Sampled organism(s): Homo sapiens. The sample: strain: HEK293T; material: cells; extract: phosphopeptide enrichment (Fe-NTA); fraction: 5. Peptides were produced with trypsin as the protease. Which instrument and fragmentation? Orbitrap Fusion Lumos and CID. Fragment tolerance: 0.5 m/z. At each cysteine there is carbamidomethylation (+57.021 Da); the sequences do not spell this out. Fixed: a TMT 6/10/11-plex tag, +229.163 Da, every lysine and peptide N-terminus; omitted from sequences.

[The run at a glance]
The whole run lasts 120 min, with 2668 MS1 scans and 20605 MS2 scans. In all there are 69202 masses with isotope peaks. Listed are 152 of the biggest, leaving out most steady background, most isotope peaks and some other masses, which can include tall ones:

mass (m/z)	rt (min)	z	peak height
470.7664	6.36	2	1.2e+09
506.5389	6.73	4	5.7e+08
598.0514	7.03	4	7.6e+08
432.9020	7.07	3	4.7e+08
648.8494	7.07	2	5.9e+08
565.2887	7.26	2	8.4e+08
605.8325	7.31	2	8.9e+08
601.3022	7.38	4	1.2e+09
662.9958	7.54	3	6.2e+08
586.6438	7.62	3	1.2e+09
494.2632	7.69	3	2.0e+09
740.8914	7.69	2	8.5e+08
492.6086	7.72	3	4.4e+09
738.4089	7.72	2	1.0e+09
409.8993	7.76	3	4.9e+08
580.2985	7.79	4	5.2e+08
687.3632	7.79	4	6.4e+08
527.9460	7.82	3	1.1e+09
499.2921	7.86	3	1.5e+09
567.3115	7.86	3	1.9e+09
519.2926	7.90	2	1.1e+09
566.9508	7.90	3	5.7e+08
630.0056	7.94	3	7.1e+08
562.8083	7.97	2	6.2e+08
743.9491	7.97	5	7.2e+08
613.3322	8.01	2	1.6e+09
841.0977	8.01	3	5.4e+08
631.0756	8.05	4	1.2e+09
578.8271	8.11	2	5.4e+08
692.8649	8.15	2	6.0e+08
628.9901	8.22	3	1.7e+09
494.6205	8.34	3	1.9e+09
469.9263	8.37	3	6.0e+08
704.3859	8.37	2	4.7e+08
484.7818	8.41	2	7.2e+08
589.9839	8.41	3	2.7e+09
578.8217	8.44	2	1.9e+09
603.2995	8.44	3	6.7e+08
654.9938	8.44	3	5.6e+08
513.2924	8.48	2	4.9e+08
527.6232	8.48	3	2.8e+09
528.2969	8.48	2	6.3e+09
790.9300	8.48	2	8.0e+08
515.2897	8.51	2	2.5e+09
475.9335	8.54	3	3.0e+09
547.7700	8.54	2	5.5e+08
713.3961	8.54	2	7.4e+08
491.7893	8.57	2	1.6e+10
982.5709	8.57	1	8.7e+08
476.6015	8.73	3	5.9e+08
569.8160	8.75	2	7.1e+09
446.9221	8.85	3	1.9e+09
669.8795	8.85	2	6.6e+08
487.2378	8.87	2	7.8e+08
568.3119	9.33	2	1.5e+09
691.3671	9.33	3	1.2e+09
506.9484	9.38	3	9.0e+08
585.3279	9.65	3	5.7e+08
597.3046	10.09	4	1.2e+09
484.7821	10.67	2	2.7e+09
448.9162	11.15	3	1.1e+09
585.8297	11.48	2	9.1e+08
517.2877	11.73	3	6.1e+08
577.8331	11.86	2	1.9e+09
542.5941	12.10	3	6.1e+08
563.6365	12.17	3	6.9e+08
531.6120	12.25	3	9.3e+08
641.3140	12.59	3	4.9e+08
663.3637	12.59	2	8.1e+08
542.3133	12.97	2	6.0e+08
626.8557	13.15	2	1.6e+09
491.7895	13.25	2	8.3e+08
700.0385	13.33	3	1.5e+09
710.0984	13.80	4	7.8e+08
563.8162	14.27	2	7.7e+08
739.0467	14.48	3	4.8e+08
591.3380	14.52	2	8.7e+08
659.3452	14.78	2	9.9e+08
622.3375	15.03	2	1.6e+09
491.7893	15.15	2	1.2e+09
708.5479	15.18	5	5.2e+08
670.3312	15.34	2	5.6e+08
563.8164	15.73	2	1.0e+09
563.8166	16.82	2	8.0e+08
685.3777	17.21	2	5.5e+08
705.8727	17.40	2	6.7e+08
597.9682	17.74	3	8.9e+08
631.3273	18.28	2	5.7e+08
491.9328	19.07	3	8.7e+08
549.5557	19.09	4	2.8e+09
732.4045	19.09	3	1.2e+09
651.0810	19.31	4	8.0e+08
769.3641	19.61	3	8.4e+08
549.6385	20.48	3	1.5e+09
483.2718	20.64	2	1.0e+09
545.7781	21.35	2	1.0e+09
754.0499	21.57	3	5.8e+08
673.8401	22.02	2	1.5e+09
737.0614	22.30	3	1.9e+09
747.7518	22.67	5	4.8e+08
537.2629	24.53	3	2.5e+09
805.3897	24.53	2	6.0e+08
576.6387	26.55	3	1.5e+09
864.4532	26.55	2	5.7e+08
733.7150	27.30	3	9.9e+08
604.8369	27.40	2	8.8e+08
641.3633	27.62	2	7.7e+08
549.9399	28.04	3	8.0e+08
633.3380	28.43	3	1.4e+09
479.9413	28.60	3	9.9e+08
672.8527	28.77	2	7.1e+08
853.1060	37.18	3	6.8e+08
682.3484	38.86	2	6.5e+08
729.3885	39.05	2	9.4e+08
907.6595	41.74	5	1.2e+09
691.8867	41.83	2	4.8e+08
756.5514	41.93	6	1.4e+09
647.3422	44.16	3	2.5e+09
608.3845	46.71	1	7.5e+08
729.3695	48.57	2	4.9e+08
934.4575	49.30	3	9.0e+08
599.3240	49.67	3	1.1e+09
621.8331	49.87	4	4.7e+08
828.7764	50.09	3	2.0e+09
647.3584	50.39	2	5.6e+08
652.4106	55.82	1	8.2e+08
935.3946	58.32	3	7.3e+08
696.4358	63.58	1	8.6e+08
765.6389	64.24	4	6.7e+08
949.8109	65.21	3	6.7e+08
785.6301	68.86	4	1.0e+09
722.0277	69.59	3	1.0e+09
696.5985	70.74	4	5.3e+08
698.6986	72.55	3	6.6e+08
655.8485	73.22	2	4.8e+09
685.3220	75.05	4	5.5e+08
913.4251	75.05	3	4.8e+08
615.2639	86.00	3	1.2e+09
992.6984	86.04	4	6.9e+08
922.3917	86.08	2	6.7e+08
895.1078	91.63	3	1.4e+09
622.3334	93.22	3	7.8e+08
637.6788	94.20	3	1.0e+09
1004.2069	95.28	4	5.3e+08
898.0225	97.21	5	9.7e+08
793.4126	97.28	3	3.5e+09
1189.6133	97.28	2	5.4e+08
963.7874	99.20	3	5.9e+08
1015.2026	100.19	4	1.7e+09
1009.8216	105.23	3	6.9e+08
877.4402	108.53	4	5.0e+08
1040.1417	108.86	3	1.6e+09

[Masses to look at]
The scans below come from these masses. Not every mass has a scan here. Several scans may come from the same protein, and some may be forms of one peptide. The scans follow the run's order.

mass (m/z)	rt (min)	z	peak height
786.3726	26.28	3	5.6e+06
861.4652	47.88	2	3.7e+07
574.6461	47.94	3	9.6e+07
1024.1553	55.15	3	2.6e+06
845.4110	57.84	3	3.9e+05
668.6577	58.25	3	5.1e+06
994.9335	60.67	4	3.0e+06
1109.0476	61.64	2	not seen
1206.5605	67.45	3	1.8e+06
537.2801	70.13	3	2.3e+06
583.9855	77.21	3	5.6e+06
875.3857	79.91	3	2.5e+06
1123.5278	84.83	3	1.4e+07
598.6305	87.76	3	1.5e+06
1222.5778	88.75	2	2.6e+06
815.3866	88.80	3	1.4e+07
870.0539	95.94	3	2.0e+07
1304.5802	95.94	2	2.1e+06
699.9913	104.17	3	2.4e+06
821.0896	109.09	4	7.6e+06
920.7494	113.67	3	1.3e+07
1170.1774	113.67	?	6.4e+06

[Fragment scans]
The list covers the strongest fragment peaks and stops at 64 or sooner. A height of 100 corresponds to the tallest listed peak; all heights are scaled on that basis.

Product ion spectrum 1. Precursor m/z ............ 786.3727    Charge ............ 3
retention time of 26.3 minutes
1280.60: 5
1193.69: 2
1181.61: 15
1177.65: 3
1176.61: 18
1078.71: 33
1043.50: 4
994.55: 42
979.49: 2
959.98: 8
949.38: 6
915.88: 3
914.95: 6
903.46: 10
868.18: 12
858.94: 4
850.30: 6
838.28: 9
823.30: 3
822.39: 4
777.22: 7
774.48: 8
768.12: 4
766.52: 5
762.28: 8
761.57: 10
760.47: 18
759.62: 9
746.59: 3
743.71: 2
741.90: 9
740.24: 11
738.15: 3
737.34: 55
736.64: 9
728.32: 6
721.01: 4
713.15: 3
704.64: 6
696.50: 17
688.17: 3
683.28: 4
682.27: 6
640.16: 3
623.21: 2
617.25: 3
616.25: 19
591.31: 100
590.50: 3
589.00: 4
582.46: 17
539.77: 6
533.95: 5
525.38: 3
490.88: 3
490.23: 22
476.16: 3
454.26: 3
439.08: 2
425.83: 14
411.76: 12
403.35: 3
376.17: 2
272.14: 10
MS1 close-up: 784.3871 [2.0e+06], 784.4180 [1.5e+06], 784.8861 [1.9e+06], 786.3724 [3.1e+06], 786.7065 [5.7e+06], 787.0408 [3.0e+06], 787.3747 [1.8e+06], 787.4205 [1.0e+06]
Fragment matches:
272.14	y2
425.83	b6²⁺
439.08	y3
454.26	y4-H3PO4
490.23	b7²⁺
525.38	y5-H3PO4
539.77	y11-H3PO4²⁺
582.46	b9-H2O²⁺
589.00	y11²⁺
591.31	b9²⁺
616.25	b4
617.25	b4 M+1
623.21	y5
696.50	b11²⁺
740.24	y8-H3PO4
760.47	b12²⁺
838.28	y8
850.30	b6
868.18	b15²⁺
903.46	b16²⁺
949.38	y9-NH3
959.98	b17²⁺
979.49	b7
994.55	b18-H3PO4²⁺
1176.61	y11
1177.65	y11 M+1
1181.61	b9
1193.69	y12-H3PO4
1280.60	y13-H3PO4
Suggested sequence: QGSNPHESDPLQGSAALS[Phospho]PR - 0.99

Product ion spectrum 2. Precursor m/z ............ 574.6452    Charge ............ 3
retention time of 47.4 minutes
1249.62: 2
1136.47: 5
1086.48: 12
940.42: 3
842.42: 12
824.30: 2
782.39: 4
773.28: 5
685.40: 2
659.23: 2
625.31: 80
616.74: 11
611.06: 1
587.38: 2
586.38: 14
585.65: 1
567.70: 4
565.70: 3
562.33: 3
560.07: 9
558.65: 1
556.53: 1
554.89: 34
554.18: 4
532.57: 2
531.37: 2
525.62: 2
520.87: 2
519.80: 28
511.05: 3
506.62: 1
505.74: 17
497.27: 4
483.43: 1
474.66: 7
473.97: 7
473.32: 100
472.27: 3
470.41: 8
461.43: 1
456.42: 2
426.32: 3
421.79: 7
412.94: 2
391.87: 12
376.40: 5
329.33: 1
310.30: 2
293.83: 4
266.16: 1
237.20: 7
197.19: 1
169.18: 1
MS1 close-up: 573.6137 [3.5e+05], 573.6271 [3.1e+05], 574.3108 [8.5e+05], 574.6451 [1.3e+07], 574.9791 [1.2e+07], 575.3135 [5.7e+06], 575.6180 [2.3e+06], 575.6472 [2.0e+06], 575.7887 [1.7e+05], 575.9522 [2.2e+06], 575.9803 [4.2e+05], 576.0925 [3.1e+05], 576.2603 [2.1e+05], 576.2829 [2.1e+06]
Fragment matches:
237.20	y2²⁺
293.83	y3²⁺
376.40	y1
391.87	y5²⁺
421.79	b6-H3PO4²⁺
426.32	y6-H3PO4²⁺
470.41	b7-H3PO4²⁺
473.32	y2
532.57	y7²⁺
560.07	b8-H2O²⁺
586.38	y3
587.38	y3 M+1
616.74	b9-H2O²⁺ or b9-NH3²⁺
625.31	b9²⁺
659.23	b4
773.28	b5
782.39	y5
842.42	b6-H3PO4
940.42	b6
1136.47	b8
1249.62	b9
Suggested sequence: VSDQNS[Phospho]PVLPK - 0.99

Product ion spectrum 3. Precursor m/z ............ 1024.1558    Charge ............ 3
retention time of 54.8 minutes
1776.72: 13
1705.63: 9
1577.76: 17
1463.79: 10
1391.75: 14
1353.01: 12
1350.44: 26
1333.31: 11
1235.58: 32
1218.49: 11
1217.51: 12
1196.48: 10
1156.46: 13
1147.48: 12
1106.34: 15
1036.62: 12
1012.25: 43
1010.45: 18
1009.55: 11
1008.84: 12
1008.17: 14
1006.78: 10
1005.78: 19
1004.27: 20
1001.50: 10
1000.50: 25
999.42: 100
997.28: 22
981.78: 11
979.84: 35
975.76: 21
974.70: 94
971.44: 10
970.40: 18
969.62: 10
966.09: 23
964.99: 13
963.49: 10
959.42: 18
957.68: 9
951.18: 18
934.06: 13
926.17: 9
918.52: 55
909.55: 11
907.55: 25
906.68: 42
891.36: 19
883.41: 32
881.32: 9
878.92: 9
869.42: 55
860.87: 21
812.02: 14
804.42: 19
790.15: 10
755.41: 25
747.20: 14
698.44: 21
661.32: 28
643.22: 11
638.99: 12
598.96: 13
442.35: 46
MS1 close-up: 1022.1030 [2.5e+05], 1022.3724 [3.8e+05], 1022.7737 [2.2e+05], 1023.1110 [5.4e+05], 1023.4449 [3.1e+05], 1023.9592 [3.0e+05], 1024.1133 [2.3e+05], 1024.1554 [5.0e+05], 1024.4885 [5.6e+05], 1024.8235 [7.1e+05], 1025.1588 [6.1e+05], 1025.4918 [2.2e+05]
Fragment matches:
442.35	b4-H3PO4²⁺
598.96	b7-H3PO4²⁺
643.22	y5-H2O
661.32	y5
698.44	b9-H3PO4²⁺
755.41	b10-H3PO4²⁺
790.15	y6
804.42	b10²⁺
812.02	b11-H3PO4²⁺
860.87	b11²⁺
869.42	b12-H3PO4²⁺
883.41	b4-H3PO4
891.36	y7
909.55	b12-H2O²⁺
918.52	b12²⁺
934.06	b13-H3PO4²⁺
963.49	b4-H2O
997.28	y17²⁺
1036.62	y18-H2O²⁺
1106.34	y9
1217.51	y10-H2O
1218.49	y10-H2O M+1
1235.58	y10
1350.44	y11
1391.75	b20²⁺
1463.79	y12
1577.76	y13
1705.63	y14
1776.72	y15
Suggested sequence: IKNS[Phospho]PSEAQNLDENTTEGWENR - 0.98

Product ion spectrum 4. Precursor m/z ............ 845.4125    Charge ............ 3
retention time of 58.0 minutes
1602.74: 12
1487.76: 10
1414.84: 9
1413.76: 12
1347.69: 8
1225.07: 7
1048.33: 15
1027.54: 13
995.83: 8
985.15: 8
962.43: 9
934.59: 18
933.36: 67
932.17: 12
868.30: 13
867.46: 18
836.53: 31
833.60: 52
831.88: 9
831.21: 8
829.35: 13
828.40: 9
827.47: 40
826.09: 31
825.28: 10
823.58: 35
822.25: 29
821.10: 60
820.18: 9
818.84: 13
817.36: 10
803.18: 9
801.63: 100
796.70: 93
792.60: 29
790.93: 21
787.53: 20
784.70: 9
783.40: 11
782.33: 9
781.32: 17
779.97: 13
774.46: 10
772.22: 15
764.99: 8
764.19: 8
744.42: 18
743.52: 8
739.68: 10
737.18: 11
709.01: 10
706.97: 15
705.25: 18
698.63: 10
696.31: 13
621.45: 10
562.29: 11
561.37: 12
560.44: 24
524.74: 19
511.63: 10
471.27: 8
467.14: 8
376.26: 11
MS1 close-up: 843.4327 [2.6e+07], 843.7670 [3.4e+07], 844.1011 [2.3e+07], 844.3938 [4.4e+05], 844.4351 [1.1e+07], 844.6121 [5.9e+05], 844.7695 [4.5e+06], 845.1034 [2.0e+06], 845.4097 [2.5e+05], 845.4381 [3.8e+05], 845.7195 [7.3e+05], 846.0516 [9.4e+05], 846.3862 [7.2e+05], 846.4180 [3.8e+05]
Fragment matches:
376.26	y1
471.27	y2-H2O
772.22	b13-H3PO4²⁺
821.10	b13²⁺
836.53	b15-H3PO4²⁺
867.46	b6
995.83	y17-H2O²⁺
1413.76	b11
1414.84	b11 M+1
Suggested sequence: ES[Phospho]GVGQTDWSGVEAGEFLK - 0.40; or ESGVGQT[Phospho]DWSGVEAGEFLK - 0.25; or ESGVGQTDWS[Phospho]GVEAGEFLK - 0.20
The site of the modification is ambiguous.

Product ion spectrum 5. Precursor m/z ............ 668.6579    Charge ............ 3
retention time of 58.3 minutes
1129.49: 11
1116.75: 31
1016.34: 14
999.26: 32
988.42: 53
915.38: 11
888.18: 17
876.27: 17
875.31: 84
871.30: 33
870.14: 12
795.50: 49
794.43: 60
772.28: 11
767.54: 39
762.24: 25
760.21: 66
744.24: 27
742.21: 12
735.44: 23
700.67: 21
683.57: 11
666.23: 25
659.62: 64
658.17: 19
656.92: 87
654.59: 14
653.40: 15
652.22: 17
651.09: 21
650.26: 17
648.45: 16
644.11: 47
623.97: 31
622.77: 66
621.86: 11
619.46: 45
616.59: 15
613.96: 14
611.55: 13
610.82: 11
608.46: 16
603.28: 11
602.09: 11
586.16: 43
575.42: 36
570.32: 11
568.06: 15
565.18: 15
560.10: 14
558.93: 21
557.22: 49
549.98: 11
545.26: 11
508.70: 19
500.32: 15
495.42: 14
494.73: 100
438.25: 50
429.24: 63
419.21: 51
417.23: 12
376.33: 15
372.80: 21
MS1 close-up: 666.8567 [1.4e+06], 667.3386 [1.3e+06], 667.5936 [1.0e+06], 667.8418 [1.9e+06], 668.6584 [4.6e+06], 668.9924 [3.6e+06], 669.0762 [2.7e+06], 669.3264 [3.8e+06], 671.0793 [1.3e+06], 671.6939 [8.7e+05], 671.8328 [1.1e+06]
Fragment matches:
419.21	y3
494.73	b7²⁺
508.70	y8²⁺
558.93	b8²⁺
565.18	y9²⁺
568.06	y4-H2O
586.16	y4
621.86	y10²⁺
622.77	b9²⁺
666.23	b10²⁺
742.21	y6-H2O
744.24	b5-H2O or b12-H3PO4²⁺
760.21	y6
762.24	b5
875.31	b6
876.27	b6 M+1
888.18	y7
915.38	b14²⁺
988.42	b7
1016.34	y8
1129.49	y9
Suggested sequence: TESQSLLQQSSS[Phospho]PFR - 0.90; or TESQSLLQQSS[Phospho]SPFR - 0.10
The site of the modification is ambiguous.

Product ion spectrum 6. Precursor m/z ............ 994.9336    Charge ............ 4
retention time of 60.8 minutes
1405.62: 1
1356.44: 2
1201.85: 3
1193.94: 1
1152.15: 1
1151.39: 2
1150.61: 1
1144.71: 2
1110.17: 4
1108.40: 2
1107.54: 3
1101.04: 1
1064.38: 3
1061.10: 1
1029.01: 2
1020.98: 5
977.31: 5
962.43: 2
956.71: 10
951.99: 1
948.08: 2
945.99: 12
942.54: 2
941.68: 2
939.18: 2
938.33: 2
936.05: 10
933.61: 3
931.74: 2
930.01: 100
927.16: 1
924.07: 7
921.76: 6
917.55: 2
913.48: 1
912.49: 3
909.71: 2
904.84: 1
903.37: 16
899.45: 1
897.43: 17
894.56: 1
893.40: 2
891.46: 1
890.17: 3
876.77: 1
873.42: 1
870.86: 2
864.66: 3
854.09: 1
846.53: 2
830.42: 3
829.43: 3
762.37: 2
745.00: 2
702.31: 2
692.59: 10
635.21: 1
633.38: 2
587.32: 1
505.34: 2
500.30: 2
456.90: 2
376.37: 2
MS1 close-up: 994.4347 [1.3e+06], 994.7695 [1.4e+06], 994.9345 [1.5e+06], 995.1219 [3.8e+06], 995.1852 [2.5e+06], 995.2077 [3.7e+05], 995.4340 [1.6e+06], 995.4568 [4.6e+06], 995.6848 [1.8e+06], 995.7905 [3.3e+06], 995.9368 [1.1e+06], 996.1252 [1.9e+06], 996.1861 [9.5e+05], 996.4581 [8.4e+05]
Fragment matches:
633.38	y3
762.37	y4
846.53	y13²⁺
890.17	y14²⁺
897.43	b7
933.61	y15²⁺
1107.54	y19²⁺
1201.85	y21²⁺
Suggested sequence: TSGSGT[Phospho]PSGSSADSSTSSSSSSSGVFSSSYAMEQEK - 0.15; or TSGSGTPSGS[Phospho]SADSSTSSSSSSSGVFSSSYAMEQEK - 0.10; or TSGSGTPSGSSADS[Phospho]STSSSSSSSGVFSSSYAMEQEK - 0.10; or TSGSGTPSGSS[Phospho]ADSSTSSSSSSSGVFSSSYAMEQEK - 0.05; or something else - 0.60
The site of the modification is ambiguous.

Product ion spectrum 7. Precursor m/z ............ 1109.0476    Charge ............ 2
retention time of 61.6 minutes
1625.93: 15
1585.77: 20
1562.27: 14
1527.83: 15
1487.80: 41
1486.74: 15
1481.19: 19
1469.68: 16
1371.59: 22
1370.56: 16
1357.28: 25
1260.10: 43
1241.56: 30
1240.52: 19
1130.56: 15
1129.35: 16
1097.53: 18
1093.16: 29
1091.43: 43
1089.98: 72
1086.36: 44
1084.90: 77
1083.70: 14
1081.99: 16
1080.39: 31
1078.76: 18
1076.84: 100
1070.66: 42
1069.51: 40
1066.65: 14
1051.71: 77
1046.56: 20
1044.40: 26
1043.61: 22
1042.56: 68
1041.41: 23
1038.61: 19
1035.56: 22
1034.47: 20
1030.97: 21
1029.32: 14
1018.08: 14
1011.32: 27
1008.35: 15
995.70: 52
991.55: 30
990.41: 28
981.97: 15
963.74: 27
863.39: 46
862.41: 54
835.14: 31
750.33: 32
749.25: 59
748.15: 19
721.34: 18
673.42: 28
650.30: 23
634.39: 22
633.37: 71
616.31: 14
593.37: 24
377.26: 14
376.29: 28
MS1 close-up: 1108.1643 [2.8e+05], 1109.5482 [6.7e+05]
Fragment matches:
376.29	y1
593.37	b3
616.31	y3-NH3
633.37	y3
634.39	y3 M+1
650.30	b4
721.34	a5
748.15	y4
749.25	b5
750.33	b5 M+1
862.41	b6
990.41	b7
1129.35	y8-H3PO4
1370.56	y10-H3PO4
1371.59	b11-H3PO4
1469.68	b11 or y11-H3PO4
1486.74	b12-H3PO4
Suggested sequence: FSEGVLQS[Phospho]PSQDQEK - 0.95

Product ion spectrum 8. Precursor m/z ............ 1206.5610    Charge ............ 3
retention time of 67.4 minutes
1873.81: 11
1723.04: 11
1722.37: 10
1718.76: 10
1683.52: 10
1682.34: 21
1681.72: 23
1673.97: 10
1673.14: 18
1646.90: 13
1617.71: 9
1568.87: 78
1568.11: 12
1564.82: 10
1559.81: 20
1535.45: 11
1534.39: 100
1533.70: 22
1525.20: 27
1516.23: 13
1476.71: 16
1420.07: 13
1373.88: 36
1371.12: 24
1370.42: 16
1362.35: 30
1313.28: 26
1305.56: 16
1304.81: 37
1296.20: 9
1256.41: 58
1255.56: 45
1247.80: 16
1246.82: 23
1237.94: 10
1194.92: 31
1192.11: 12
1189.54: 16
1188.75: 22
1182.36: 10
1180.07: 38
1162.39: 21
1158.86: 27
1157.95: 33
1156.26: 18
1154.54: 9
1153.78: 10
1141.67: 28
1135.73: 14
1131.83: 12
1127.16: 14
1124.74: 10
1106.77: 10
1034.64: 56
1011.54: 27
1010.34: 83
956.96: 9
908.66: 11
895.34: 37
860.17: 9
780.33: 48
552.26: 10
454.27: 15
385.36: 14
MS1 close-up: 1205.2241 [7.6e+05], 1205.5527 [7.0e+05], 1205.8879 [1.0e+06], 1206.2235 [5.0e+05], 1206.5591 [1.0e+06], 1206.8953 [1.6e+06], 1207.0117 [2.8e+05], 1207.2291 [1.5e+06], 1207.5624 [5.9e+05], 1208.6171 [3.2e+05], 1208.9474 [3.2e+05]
Fragment matches:
385.36	y3
454.27	y4-H3PO4
552.26	y4
780.33	b5
895.34	b6
908.66	y14²⁺ or y25³⁺
956.96	b19-H2O²⁺
1010.34	b7
1180.07	y21-H2O²⁺
1255.56	y24-H3PO4²⁺
1304.81	y24²⁺
1313.28	y25-H3PO4²⁺
1362.35	y25²⁺
1420.07	y26²⁺
1533.70	b27²⁺
1568.11	b28-H3PO4²⁺
1646.90	y13-H3PO4
1673.14	b30-H3PO4²⁺
1722.37	b30²⁺
1873.81	b18
Suggested sequence: YSQGDDDGSSSSGGSSVAGSQSTLFKDS[Phospho]PLR - 0.70; or YSQGDDDGSSSSGGSSVAGSQS[Phospho]TLFKDSPLR - 0.05; or something else - 0.25
The site of the modification is ambiguous.

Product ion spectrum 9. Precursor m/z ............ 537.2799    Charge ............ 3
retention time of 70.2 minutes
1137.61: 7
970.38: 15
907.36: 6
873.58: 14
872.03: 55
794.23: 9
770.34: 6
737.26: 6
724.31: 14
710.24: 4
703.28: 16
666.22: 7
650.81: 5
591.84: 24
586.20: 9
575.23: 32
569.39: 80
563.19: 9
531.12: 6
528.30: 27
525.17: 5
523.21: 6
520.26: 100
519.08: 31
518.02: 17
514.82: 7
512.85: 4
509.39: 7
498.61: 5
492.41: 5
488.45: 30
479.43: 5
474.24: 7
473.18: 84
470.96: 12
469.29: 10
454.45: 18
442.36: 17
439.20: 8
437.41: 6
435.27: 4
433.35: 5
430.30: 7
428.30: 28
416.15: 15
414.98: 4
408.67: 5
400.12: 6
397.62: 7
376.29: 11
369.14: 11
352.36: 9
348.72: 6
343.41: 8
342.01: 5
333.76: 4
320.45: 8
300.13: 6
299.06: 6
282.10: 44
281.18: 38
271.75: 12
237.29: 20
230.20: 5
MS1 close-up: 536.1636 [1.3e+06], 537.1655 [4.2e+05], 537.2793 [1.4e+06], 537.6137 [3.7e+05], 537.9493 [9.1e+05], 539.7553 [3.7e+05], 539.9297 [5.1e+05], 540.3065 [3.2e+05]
Fragment matches:
237.29	y2²⁺
271.75	y3-H3PO4²⁺
369.14	a1
376.29	y1
442.36	b3²⁺
473.18	y2
474.24	y2 M+1
520.26	b5-H3PO4²⁺
569.39	b5²⁺
710.24	y4-NH3
737.26	b2-NH3
970.38	b4
Suggested sequence: S[Phospho]KESS[Phospho]PK - 0.80; or SKES[Phospho]S[Phospho]PK - 0.05; or something else - 0.15
The site of the modification is ambiguous.

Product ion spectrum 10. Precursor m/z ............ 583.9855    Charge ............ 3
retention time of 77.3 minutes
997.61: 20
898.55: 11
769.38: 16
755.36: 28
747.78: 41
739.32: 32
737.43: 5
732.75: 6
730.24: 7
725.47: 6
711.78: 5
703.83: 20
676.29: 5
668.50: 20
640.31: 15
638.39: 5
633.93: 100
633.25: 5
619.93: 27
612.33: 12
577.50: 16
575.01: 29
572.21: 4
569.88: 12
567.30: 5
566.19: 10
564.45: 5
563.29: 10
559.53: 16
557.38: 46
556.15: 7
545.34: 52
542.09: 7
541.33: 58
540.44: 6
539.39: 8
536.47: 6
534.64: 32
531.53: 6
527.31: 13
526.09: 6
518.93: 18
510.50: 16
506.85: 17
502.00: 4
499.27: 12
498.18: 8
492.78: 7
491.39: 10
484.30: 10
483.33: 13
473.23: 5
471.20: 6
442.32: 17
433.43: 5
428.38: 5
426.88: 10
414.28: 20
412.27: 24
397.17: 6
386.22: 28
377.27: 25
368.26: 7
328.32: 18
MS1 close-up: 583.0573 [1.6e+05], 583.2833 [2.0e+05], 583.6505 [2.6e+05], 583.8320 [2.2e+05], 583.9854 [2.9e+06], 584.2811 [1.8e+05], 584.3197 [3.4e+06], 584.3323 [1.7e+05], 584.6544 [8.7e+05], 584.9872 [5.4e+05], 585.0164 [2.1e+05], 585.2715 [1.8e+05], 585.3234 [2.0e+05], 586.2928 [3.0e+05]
Fragment matches:
328.32	b4-H3PO4²⁺
377.27	b4²⁺
386.22	b2-H3PO4
414.28	y4
426.88	b5²⁺
442.32	b6-H3PO4²⁺
491.39	b6²⁺
499.27	y9²⁺ or b3-H3PO4
506.85	b7-H3PO4²⁺
527.31	y5
563.29	b8-H3PO4²⁺
577.50	y10²⁺
612.33	b8²⁺
619.93	b9-H3PO4²⁺
633.93	y11²⁺
640.31	y6
668.50	b10-H3PO4²⁺ or y12-H3PO4²⁺
739.32	b12-H3PO4²⁺
769.38	y7
898.55	y8
997.61	y9
Suggested sequence: SS[Phospho]IRVEEIIPAAR - 0.90; or S[Phospho]SIRVEEIIPAAR - 0.05
The site of the modification is ambiguous.

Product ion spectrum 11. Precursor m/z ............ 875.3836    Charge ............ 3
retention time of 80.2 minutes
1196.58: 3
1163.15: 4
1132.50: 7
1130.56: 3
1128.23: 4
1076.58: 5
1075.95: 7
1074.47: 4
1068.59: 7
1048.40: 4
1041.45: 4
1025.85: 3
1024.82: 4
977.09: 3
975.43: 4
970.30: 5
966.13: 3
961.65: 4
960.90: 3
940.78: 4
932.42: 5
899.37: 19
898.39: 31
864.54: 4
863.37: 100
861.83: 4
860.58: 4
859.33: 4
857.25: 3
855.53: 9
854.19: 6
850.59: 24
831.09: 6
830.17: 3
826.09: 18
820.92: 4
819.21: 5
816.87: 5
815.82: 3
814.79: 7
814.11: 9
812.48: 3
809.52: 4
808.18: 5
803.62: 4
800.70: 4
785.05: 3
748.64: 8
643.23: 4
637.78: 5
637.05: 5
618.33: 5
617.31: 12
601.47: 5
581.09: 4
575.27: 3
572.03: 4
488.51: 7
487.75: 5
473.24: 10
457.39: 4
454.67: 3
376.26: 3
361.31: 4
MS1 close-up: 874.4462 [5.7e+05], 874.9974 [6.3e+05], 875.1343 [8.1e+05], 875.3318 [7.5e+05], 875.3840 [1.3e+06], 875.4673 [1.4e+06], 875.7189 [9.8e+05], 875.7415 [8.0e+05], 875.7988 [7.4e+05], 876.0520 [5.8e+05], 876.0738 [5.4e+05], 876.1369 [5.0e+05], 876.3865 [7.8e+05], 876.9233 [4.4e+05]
Fragment matches:
361.31	y3
575.27	y5
748.64	b12²⁺
932.42	b7
970.30	y8
Suggested sequence: SQSSSLLDMGNM[Oxidation]SAS[Phospho]DLDVADR - 0.55; or SQSSSLLDM[Oxidation]GNMSAS[Phospho]DLDVADR - 0.20; or SQSSSLLDMGNM[Oxidation]S[Phospho]ASDLDVADR - 0.10; or something else - 0.15
The site of the modification is ambiguous.

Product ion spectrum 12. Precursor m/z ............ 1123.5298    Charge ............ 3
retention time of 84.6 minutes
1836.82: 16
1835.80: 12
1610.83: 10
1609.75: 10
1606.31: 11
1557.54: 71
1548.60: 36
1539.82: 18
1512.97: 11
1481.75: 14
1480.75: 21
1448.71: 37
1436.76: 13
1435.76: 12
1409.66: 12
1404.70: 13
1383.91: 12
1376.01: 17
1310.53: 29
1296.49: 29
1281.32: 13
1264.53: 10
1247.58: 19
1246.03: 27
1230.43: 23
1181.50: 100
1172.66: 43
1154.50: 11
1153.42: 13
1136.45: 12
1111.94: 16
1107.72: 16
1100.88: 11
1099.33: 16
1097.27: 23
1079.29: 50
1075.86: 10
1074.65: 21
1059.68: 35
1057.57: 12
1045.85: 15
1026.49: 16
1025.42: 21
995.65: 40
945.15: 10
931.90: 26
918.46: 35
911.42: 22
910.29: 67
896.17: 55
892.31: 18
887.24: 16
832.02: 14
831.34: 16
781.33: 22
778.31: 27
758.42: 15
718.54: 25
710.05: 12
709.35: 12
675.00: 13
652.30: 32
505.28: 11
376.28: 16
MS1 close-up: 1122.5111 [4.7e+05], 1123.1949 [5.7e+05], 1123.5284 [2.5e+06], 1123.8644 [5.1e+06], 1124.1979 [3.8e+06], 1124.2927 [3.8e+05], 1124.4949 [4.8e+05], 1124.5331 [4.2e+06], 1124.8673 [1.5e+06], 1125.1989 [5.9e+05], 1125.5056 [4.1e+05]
Fragment matches:
376.28	y1
505.28	y2
652.30	y3
718.54	b12-H3PO4²⁺
758.42	b12-H2O²⁺
778.31	b5
781.33	y4
831.34	b14-H3PO4²⁺
892.31	y5-H2O
896.17	b15-H3PO4²⁺
910.29	y5
911.42	y5 M+1
918.46	y13²⁺
931.90	b16-H3PO4²⁺
945.15	b15²⁺
995.65	b17-H3PO4²⁺
1025.42	y6
1026.49	y6 M+1
1057.57	b8-H2O
1059.68	b18-H3PO4²⁺
1136.45	y7-NH3
1153.42	y7
1154.50	y7 M+1
1172.66	b19²⁺
1181.50	b20-H3PO4²⁺
1230.43	b20²⁺
1246.03	b21-H3PO4²⁺
1247.58	y19²⁺
1264.53	y8-NH3
1296.49	y20²⁺
1310.53	b22-H3PO4²⁺
1383.91	b23-H3PO4²⁺
1409.66	y9
1435.76	b12-H3PO4
1436.76	b12-H3PO4 M+1
1480.75	y10
1481.75	y10 M+1
1609.75	y11
1610.83	y11 M+1
1835.80	y13
1836.82	y13 M+1
Suggested sequence: SFGTRPLSSGFS[Phospho]PEEAQQQDEEFEK - 0.60; or SFGTRPLSS[Phospho]GFSPEEAQQQDEEFEK - 0.20; or SFGTRPLS[Phospho]SGFSPEEAQQQDEEFEK - 0.10; or S[Phospho]FGTRPLSSGFSPEEAQQQDEEFEK - 0.05
The site of the modification is ambiguous.

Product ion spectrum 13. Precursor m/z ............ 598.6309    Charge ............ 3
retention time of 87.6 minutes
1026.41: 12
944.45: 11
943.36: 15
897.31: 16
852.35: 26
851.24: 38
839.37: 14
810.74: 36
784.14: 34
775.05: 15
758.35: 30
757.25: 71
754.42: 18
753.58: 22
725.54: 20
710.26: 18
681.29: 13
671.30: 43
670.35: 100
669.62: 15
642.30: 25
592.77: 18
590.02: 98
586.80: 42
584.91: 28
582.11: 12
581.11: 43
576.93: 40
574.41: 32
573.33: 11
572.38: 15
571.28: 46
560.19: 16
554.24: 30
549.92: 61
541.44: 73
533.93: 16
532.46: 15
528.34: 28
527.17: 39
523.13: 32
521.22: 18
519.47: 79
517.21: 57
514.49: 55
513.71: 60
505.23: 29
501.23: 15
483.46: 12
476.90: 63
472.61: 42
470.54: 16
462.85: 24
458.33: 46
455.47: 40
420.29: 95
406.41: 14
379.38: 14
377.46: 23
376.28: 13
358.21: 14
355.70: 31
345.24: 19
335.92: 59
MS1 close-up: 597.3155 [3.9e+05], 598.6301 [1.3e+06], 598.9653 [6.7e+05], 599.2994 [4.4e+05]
Fragment matches:
345.24	y3
358.21	a2
377.46	y7-H3PO4²⁺
458.33	y4
472.61	b7²⁺
513.71	b8-H3PO4²⁺
519.47	y8²⁺
571.28	b4
572.38	b4 M+1
576.93	y9²⁺
592.77	precursor-H2O³⁺
642.30	b5
670.35	y6
671.30	y6 M+1
725.54	b11²⁺
757.25	b6
758.35	b6 M+1
810.74	b13²⁺
851.24	y7
852.35	y7 M+1
943.36	b7
944.45	b7 M+1
1026.41	b8-H3PO4
Suggested sequence: GVGQADWT[Phospho]PDLGLR - 0.99

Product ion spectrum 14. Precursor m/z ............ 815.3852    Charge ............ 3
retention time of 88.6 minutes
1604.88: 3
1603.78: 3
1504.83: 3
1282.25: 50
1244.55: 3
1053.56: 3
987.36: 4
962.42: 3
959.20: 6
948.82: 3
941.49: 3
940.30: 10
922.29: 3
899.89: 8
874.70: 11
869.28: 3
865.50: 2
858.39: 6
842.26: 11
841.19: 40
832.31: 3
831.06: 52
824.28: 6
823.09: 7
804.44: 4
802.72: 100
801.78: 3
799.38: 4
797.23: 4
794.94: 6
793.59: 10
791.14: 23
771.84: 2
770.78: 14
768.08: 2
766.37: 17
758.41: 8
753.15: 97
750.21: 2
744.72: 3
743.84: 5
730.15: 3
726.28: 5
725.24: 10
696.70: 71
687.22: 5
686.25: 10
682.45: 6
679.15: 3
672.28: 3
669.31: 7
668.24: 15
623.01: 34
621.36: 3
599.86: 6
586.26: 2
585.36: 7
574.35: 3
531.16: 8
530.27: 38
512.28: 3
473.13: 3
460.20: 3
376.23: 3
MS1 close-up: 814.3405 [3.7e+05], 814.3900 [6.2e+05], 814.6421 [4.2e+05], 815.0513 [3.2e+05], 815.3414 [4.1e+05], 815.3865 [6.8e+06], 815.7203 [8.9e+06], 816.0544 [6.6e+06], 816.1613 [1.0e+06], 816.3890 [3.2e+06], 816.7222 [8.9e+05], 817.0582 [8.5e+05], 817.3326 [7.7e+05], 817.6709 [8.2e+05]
Fragment matches:
376.23	y4
512.28	y6-H2O
530.27	y6
531.16	y6 M+1
585.36	b3
586.26	b3 M+1
623.01	b8²⁺
672.28	b4
679.15	y7-H2O
686.25	y8-H3PO4
687.22	y8-H3PO4 M+1
743.84	b10-H2O²⁺
753.15	b10²⁺
766.37	y8-H2O
793.59	b11-H2O²⁺ or y15²⁺
802.72	b11²⁺
831.06	b12²⁺
841.19	y9
842.26	y9 M+1
858.39	b5
865.50	b13-H2O²⁺
874.70	b13²⁺
940.30	y10
941.49	y10 M+1
987.36	b6
1053.56	y11
1244.55	b8
1504.83	b10
1603.78	b11
1604.88	b11 M+1
Suggested sequence: QQVSWEQEFLVGSS[Phospho]PGGSGR - 0.95; or QQVSWEQEFLVGS[Phospho]SPGGSGR - 0.05
The site of the modification is ambiguous.

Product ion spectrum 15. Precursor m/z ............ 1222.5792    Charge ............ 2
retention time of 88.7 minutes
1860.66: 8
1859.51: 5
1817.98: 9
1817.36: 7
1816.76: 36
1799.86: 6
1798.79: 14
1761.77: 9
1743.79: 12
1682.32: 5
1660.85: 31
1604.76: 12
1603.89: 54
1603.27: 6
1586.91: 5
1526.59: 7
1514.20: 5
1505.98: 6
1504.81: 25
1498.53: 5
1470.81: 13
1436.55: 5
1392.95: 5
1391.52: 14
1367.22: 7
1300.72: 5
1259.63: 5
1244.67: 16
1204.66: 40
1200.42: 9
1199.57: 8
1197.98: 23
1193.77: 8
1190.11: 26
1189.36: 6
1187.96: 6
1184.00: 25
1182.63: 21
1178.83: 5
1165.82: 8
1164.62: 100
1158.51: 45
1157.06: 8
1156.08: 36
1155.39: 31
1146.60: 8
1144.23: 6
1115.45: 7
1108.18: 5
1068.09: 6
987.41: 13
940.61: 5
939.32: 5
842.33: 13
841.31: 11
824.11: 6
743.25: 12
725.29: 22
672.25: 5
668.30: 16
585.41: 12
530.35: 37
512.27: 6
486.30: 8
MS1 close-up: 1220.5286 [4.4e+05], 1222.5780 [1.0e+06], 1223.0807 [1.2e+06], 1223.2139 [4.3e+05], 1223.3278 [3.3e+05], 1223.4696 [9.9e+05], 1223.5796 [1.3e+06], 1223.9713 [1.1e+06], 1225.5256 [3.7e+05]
The same neutral mass as scan 14, in a different charge state and at about the same time. The peaks in common include that scan's b3, b6, b8, b10, b11, y6 and y9.
Fragment matches:
486.30	b2
512.27	y6-H2O
530.35	y6
585.41	b3
743.25	y9-H3PO4
841.31	y9
842.33	y10-H3PO4
987.41	b6
1182.63	y12-H2O
1200.42	y12
1244.67	b8
1504.81	b10
1505.98	b10 M+1
1586.91	b11-NH3
1603.89	b11
1604.76	b11 M+1
1660.85	b12
1761.77	y17-H3PO4
Suggested sequence: QQVSWEQEFLVGSS[Phospho]PGGSGR - 0.90; or QQVSWEQEFLVGS[Phospho]SPGGSGR - 0.05
The site of the modification is ambiguous.

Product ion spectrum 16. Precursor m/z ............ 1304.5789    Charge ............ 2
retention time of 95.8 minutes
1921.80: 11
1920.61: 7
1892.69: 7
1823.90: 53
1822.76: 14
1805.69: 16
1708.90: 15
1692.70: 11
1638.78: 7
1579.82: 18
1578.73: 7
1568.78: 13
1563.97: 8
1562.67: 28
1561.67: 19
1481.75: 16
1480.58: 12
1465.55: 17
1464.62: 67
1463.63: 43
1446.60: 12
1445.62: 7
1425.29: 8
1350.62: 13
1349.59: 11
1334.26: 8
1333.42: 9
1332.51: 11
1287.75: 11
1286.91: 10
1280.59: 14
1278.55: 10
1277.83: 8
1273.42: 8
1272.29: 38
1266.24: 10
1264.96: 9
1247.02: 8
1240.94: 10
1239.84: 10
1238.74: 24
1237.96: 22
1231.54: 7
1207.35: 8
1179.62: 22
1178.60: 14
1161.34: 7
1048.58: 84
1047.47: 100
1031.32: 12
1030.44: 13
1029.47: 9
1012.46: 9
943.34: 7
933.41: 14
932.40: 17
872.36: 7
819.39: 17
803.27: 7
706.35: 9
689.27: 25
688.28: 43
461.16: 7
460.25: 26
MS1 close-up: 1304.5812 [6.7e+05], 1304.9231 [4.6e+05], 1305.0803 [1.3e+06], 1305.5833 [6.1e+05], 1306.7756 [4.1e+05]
Fragment matches:
460.25	y4
461.16	y4 M+1
688.28	y6
706.35	b5
803.27	y7
819.39	b6
872.36	y8-H3PO4
932.40	b7
943.34	y9-H3PO4
1029.47	b8-H2O
1030.44	y10-H3PO4 or b8-NH3
1047.47	b8
1048.58	b8 M+1
1178.60	b9
1332.51	y13-H3PO4
1333.42	y13-H3PO4 M+1
1349.59	b11
1463.63	y14-H3PO4 or b12-NH3
1480.58	b12
1561.67	y14
1578.73	y15-H3PO4
1638.78	b14
1805.69	b15
1822.76	b16-H3PO4
1892.69	a16
1920.61	b16
Suggested sequence: SQSSSLLDMGNMSAS[Phospho]DLDVADR - 0.90; or SQSSSLLDMGNMS[Phospho]ASDLDVADR - 0.10
The site of the modification is ambiguous.

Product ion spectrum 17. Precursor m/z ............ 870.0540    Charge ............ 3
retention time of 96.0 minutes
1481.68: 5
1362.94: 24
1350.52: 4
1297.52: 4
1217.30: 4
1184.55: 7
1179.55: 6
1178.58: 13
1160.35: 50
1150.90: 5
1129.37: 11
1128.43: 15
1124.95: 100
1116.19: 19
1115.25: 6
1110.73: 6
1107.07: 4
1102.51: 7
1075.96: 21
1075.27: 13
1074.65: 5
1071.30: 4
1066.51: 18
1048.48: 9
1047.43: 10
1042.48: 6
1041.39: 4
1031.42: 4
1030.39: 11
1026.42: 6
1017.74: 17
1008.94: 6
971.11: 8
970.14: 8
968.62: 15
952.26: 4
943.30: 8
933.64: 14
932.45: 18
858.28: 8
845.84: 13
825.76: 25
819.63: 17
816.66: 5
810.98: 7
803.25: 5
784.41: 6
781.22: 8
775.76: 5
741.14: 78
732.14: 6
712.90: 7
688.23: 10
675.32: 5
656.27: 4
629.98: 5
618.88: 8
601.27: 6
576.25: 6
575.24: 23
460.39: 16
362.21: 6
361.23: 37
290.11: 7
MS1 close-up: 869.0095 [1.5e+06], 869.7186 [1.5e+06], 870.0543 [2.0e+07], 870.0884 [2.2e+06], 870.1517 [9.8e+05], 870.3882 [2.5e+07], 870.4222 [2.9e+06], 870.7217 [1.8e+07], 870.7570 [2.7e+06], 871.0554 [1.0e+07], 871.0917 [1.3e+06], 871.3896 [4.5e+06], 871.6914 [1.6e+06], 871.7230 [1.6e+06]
The same neutral mass as scan 16, at another charge and at about the same time. The peaks in common include that scan's b7, b8, b9, y4 and y7.
Fragment matches:
290.11	y2
361.23	y3
362.21	y3 M+1
460.39	y4
575.24	y5
576.25	y5 M+1
601.27	b4-H2O
675.32	b11²⁺
688.23	y6 or b5-H2O
741.14	b12²⁺
781.22	y14²⁺
784.41	b13²⁺
803.25	y7
810.98	b14-H2O²⁺
819.63	b6 or b14²⁺
932.45	b7
968.62	b17-H3PO4²⁺
970.14	y8
1017.74	b17²⁺
1041.39	y9
1047.43	b8
1075.27	b18²⁺
1075.96	b19-H3PO4²⁺
1124.95	b19²⁺
1128.43	y10
1129.37	y10 M+1
1160.35	b20²⁺
1178.58	b9
1179.55	b9 M+1
Suggested sequence: SQSSSLLDMGNMSAS[Phospho]DLDVADR - 0.95

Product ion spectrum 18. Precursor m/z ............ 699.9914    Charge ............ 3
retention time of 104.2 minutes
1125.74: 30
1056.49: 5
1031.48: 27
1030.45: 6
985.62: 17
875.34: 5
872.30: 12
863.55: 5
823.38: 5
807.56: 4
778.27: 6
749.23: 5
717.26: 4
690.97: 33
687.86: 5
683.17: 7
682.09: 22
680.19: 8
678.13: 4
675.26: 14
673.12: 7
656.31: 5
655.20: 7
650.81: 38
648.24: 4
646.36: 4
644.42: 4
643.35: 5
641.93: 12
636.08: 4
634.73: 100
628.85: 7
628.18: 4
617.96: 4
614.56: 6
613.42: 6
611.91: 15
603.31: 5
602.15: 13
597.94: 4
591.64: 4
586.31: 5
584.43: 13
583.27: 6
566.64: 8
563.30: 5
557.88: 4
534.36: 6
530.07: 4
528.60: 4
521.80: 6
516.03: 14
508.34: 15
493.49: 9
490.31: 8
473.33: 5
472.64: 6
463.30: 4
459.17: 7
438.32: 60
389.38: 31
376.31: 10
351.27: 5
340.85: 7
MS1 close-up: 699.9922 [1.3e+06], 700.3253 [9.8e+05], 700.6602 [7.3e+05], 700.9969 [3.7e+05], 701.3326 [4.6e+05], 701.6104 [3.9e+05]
Fragment matches:
340.85	y8-H3PO4²⁺
389.38	y9-H3PO4²⁺ or y8²⁺
438.32	y9²⁺
493.49	b6²⁺
508.34	y11-H3PO4²⁺
521.80	y10²⁺
583.27	y7-H3PO4
584.43	y6
611.91	b9-H3PO4²⁺
778.27	y8
872.30	b5
875.34	y9
985.62	b6
1125.74	b8-H3PO4
Suggested sequence: WLDDLLAS[Phospho]PPPS[Phospho]GGGAR - 0.99

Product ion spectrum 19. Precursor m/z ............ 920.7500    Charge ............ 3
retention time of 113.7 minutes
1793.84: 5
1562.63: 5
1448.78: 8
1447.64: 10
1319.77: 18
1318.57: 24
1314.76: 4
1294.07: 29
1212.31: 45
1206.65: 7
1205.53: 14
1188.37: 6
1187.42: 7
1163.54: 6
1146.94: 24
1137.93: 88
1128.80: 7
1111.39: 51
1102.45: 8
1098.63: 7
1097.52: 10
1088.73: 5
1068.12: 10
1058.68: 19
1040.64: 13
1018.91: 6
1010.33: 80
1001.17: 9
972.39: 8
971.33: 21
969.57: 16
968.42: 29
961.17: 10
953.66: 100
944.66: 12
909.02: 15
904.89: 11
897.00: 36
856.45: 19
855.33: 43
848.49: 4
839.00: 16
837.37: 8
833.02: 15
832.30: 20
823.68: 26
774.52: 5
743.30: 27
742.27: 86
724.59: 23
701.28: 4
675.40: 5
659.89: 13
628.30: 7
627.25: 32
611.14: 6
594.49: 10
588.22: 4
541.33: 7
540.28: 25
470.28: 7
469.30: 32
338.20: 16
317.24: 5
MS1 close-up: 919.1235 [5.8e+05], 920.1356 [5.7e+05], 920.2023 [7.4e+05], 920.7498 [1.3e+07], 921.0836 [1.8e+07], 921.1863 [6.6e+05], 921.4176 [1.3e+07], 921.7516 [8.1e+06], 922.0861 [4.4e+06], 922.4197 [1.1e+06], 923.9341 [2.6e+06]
Fragment matches:
317.24	b1
338.20	y2
469.30	y3
470.28	y3 M+1
540.28	y4
541.33	y4 M+1
627.25	y5
628.30	y5 M+1
659.89	b9²⁺
675.40	b10-H3PO4²⁺
724.59	b10²⁺
742.27	y6
743.30	y6 M+1
832.30	b12²⁺
837.37	y7-H2O
855.33	y7
856.45	y7 M+1
897.00	b13²⁺
904.89	b14-H3PO4²⁺
944.66	b14-H2O²⁺
953.66	b14²⁺
961.17	b15-H3PO4²⁺
968.42	y8
969.57	y8 M+1
971.33	b6
972.39	b6 M+1
1001.17	b15-H2O²⁺
1010.33	b15²⁺
1058.68	b16-H2O²⁺
1097.52	y9
1098.63	y9 M+1
1102.45	b17-H2O²⁺ or b17-NH3²⁺
1111.39	b17²⁺
1137.93	b18-H2O²⁺ or b18-NH3²⁺
1146.94	b18²⁺
1163.54	b19-H3PO4²⁺
1187.42	b8-H2O
1205.53	b8
1206.65	b8 M+1
1212.31	b19²⁺
1318.57	b9
1447.64	b10
1448.78	b10 M+1
1562.63	b11
Suggested sequence: SPS[Phospho]QDFSFIEDTEILDSAMYR - 0.75; or S[Phospho]PSQDFSFIEDTEILDSAMYR - 0.20
The site of the modification is ambiguous.

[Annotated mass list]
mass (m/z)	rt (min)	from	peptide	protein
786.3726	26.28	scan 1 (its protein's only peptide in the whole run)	QGSNPHESDPLQGSAALS[Phospho]PR	DLX6 (rests on one peptide)
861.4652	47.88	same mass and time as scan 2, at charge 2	VSDQNS[Phospho]PVLPK	USP24
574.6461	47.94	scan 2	VSDQNS[Phospho]PVLPK	USP24
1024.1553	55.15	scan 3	IKNS[Phospho]PSEAQNLDENTTEGWENR	SETD5
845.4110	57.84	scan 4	ES[Phospho]GVGQTDWSGVEAGEFLK (site uncertain)	TNKS1BP1
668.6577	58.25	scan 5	TESQSLLQQSSS[Phospho]PFR (site uncertain)	SETD5
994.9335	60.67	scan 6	TSGSGT[Phospho]PSGSSADSSTSSSSSSSGVFSSSYAMEQEK (only a guess)	USP24, if the peptide is right
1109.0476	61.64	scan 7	FSEGVLQS[Phospho]PSQDQEK	TNKS1BP1
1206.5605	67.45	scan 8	YSQGDDDGSSSSGGSSVAGSQSTLFKDS[Phospho]PLR (uncertain)	SUN2, if the peptide is right
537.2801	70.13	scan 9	S[Phospho]KESS[Phospho]PK (site uncertain)	MECP2
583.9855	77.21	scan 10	SS[Phospho]IRVEEIIPAAR (site uncertain)	USP24
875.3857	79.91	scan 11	SQSSSLLDMGNM[Oxidation]SAS[Phospho]DLDVADR (site uncertain)	EXOC1
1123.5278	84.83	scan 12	SFGTRPLSSGFS[Phospho]PEEAQQQDEEFEK (site uncertain)	TNKS1BP1
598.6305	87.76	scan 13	GVGQADWT[Phospho]PDLGLR	TNKS1BP1
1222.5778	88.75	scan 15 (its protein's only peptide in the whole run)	QQVSWEQEFLVGSS[Phospho]PGGSGR (site uncertain)	SPINDOC (rests on one peptide)
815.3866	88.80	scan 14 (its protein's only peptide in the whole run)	QQVSWEQEFLVGSS[Phospho]PGGSGR (site uncertain)	SPINDOC (rests on one peptide)
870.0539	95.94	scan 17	SQSSSLLDMGNMSAS[Phospho]DLDVADR	EXOC1
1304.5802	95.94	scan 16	SQSSSLLDMGNMSAS[Phospho]DLDVADR (site uncertain)	EXOC1
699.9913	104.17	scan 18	WLDDLLAS[Phospho]PPPS[Phospho]GGGAR	TNKS1BP1
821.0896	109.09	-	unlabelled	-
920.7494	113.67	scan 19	SPS[Phospho]QDFSFIEDTEILDSAMYR (site uncertain)	TNKS1BP1
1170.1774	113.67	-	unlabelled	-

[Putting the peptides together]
- Scans 2 and 10: 2 peptides of Ubiquitin carboxyl-terminal hydrolase 24 (USP24, Q9UPU5). These scans cover residues 1304-1316 and 2042-2052 of its 2620 residues. Scan 6 may belong here too.
- Scans 3 and 5: 2 peptides of Histone-lysine N-methyltransferase SETD5 (SETD5, Q9C0A6). These scans cover residues 188-209 and 1249-1263 of its 1442 residues.
- Scans 4, 7, 12, 13, 18 and 19: 6 peptides of 182 kDa tankyrase-1-binding protein (TNKS1BP1, Q9C0C2). These scans cover residues 428-442, 684-700, 976-1000, 1252-1270, 1275-1288 and 1552-1572 of its 1729 residues.